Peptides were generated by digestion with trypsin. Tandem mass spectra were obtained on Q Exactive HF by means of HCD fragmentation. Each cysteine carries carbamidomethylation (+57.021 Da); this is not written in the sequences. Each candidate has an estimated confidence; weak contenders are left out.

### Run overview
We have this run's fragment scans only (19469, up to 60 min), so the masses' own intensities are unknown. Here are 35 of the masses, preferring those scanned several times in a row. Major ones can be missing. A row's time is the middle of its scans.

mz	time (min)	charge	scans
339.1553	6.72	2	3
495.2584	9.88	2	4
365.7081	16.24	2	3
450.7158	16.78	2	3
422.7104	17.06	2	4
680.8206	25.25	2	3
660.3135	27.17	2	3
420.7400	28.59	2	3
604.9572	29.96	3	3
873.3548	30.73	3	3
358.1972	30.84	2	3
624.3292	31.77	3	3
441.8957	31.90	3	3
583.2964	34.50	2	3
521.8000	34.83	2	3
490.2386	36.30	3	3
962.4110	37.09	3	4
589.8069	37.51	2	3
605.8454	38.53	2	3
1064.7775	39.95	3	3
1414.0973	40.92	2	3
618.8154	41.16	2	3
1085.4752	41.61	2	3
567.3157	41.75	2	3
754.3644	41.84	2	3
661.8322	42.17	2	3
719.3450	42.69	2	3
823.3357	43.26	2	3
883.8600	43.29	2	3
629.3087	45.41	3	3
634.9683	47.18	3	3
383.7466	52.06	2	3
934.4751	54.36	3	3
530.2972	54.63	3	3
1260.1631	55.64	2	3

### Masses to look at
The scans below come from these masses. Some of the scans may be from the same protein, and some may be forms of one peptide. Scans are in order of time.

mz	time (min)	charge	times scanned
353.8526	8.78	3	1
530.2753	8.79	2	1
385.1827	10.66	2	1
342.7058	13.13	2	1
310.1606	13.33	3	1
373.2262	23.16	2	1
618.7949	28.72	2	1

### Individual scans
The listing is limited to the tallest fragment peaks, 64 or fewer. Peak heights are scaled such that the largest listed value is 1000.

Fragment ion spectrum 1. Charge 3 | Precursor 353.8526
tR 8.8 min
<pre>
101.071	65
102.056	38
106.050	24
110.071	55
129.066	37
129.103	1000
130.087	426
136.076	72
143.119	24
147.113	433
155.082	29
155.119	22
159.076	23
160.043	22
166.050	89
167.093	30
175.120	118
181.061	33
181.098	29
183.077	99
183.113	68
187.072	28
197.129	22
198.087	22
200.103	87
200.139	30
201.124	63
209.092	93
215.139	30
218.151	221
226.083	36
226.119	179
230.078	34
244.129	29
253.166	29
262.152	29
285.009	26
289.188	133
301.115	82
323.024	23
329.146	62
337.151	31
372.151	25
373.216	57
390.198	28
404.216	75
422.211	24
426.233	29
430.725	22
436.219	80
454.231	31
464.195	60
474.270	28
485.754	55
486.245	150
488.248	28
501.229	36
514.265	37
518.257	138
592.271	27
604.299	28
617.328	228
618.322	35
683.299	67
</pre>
Best hit: AQDKVNDAAK (99%)
What each peak is:
ion	m/z
Imm-Q	101.071
y1-H2O	129.103
y1-NH3	130.087
y1	147.113
internal-DA-CO	159.076
b2-NH3	183.077
internal-DA	187.072
b2	200.103
y2-H2O	200.139
y2-NH3	201.124
y2	218.151
internal-ND	230.078
internal-DK	244.129
y3	289.188
internal-NDA	301.115
internal-VND	329.146
internal-NDAA	372.151
y7^2	373.216
y4	404.216
y8-NH3^2	422.211
y8^2	430.725
y9-H2O^2	485.754
y9-NH3^2	486.245
y5-NH3	501.229
y5	518.257
y6	617.328

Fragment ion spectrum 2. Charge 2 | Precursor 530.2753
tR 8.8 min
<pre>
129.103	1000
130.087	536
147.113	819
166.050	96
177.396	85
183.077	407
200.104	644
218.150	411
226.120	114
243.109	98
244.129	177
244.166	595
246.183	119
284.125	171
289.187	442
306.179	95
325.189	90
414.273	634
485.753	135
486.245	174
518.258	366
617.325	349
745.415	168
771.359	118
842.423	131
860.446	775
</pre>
Same neutral mass as scan 1, at another charge and at about the same time. Shared peaks include scan 1's b2, y1, y2, y3, y5 and y6.
Best hit: AQDKVNDAAK (99%)
What each peak is:
ion	m/z
y1-H2O	129.103
y1-NH3	130.087
y1	147.113
b2-NH3	183.077
b2	200.104
y2	218.150
internal-DK	244.129
y3	289.187
y9-H2O^2	485.753
y9-NH3^2	486.245
y5	518.258
y6	617.325
y7	745.415
b7	771.359
y8-H2O	842.423
y8	860.446

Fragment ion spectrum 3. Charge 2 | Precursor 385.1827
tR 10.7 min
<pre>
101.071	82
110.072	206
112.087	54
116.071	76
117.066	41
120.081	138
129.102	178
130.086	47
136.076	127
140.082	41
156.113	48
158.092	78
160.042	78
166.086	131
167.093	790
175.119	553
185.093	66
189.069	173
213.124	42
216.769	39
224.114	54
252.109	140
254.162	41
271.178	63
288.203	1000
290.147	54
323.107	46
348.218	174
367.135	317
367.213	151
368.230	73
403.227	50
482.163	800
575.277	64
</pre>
Best hit: GHGDLDR (95%)
What each peak is:
ion	m/z
Imm-H	110.072
Imm-R-NH3	112.087
y1-NH3	158.092
a2	167.093
y1	175.119
a3	224.114
b3	252.109
y2	290.147
b4	367.135
y3	403.227
y5	575.277

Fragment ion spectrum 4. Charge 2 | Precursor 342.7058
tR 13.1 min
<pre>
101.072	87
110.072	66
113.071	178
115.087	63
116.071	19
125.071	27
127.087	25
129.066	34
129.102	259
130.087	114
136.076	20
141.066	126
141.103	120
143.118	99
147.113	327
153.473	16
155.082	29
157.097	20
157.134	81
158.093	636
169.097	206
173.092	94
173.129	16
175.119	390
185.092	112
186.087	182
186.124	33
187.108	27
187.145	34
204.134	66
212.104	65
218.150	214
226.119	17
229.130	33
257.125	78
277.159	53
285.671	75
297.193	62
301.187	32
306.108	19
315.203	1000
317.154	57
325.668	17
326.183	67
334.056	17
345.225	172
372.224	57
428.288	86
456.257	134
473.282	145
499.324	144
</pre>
Best hit: NAALPAK (95%)
What each peak is:
ion	m/z
y1-H2O	129.102
y1-NH3	130.087
internal-PA-CO	141.103
y1	147.113
a2	158.093
internal-PA	169.097
b2	186.087
y2	218.150
a3	229.130
b3	257.125
y3-H2O	297.193
y3	315.203
y4	428.288
y5	499.324

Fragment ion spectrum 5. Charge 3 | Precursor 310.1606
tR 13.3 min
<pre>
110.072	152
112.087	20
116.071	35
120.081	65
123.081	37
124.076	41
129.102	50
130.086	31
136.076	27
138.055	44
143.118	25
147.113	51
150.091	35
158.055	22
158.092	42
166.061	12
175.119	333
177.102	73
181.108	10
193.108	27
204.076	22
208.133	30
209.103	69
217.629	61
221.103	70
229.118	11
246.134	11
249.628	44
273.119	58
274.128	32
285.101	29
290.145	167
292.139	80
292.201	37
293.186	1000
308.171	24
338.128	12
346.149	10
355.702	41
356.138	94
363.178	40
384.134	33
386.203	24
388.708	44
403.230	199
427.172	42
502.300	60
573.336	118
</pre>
Best hit: HAM[Oxidation]NIAQK (90%)
What each peak is:
ion	m/z
Imm-H	110.072
y1-H2O	129.102
y1-NH3	130.086
y1	147.113
a2	181.108
b2	209.103
b5^2	292.139
b3-H2O	338.128
b3	356.138
y5	573.336

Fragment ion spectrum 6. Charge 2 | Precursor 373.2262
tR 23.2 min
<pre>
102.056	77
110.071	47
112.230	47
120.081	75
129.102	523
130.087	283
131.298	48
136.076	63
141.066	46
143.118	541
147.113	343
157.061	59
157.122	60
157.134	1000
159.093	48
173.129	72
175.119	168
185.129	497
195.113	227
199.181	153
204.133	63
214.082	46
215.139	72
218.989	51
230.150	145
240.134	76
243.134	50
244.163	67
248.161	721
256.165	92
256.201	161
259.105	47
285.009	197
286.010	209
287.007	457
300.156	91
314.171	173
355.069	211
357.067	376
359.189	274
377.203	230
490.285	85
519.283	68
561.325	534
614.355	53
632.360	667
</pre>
Best hit: LAALETK (95%)
What each peak is:
ion	m/z
Imm-E	102.056
y1-H2O	129.102
y1-NH3	130.087
y1	147.113
a2	157.134
b2	185.129
internal-LE-CO	215.139
y2-H2O	230.150
internal-LE	243.134
y2	248.161
b3	256.165
internal-ALE	314.171
y3-H2O	359.189
y3	377.203
y4	490.285
y5	561.325
y6-H2O	614.355
y6	632.360

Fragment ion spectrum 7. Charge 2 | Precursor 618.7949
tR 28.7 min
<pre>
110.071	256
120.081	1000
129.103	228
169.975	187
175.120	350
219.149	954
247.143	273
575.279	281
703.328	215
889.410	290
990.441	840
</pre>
Best hit: VFTDAQGEVDR (99%)
What each peak is:
ion	m/z
Imm-F	120.081
y1	175.120
a2	219.149
b2	247.143
y5	575.279
y6	703.328
y8	889.410
y9	990.441

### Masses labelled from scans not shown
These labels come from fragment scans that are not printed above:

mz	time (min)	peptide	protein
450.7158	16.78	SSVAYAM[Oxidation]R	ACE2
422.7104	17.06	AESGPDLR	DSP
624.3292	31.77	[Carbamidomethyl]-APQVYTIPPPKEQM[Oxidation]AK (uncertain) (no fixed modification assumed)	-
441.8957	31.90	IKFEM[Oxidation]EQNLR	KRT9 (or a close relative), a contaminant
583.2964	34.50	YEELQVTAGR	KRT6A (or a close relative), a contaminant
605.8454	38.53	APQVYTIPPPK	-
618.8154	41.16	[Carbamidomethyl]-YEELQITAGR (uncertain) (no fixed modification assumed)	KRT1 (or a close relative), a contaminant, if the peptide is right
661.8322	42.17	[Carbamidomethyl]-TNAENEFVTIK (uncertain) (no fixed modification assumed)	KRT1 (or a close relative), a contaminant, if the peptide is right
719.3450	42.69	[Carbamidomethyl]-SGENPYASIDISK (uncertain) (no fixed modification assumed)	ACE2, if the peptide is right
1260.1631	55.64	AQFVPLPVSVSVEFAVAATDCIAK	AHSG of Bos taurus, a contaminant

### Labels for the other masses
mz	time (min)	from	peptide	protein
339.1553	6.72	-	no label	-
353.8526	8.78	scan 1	AQDKVNDAAK	-
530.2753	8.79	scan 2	AQDKVNDAAK	-
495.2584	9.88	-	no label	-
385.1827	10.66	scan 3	GHGDLDR	-
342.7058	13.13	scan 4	NAALPAK	-
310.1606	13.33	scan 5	HAM[Oxidation]NIAQK	-
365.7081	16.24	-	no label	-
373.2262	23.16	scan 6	LAALETK	-
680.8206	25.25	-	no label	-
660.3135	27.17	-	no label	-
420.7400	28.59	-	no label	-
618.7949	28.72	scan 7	VFTDAQGEVDR	-
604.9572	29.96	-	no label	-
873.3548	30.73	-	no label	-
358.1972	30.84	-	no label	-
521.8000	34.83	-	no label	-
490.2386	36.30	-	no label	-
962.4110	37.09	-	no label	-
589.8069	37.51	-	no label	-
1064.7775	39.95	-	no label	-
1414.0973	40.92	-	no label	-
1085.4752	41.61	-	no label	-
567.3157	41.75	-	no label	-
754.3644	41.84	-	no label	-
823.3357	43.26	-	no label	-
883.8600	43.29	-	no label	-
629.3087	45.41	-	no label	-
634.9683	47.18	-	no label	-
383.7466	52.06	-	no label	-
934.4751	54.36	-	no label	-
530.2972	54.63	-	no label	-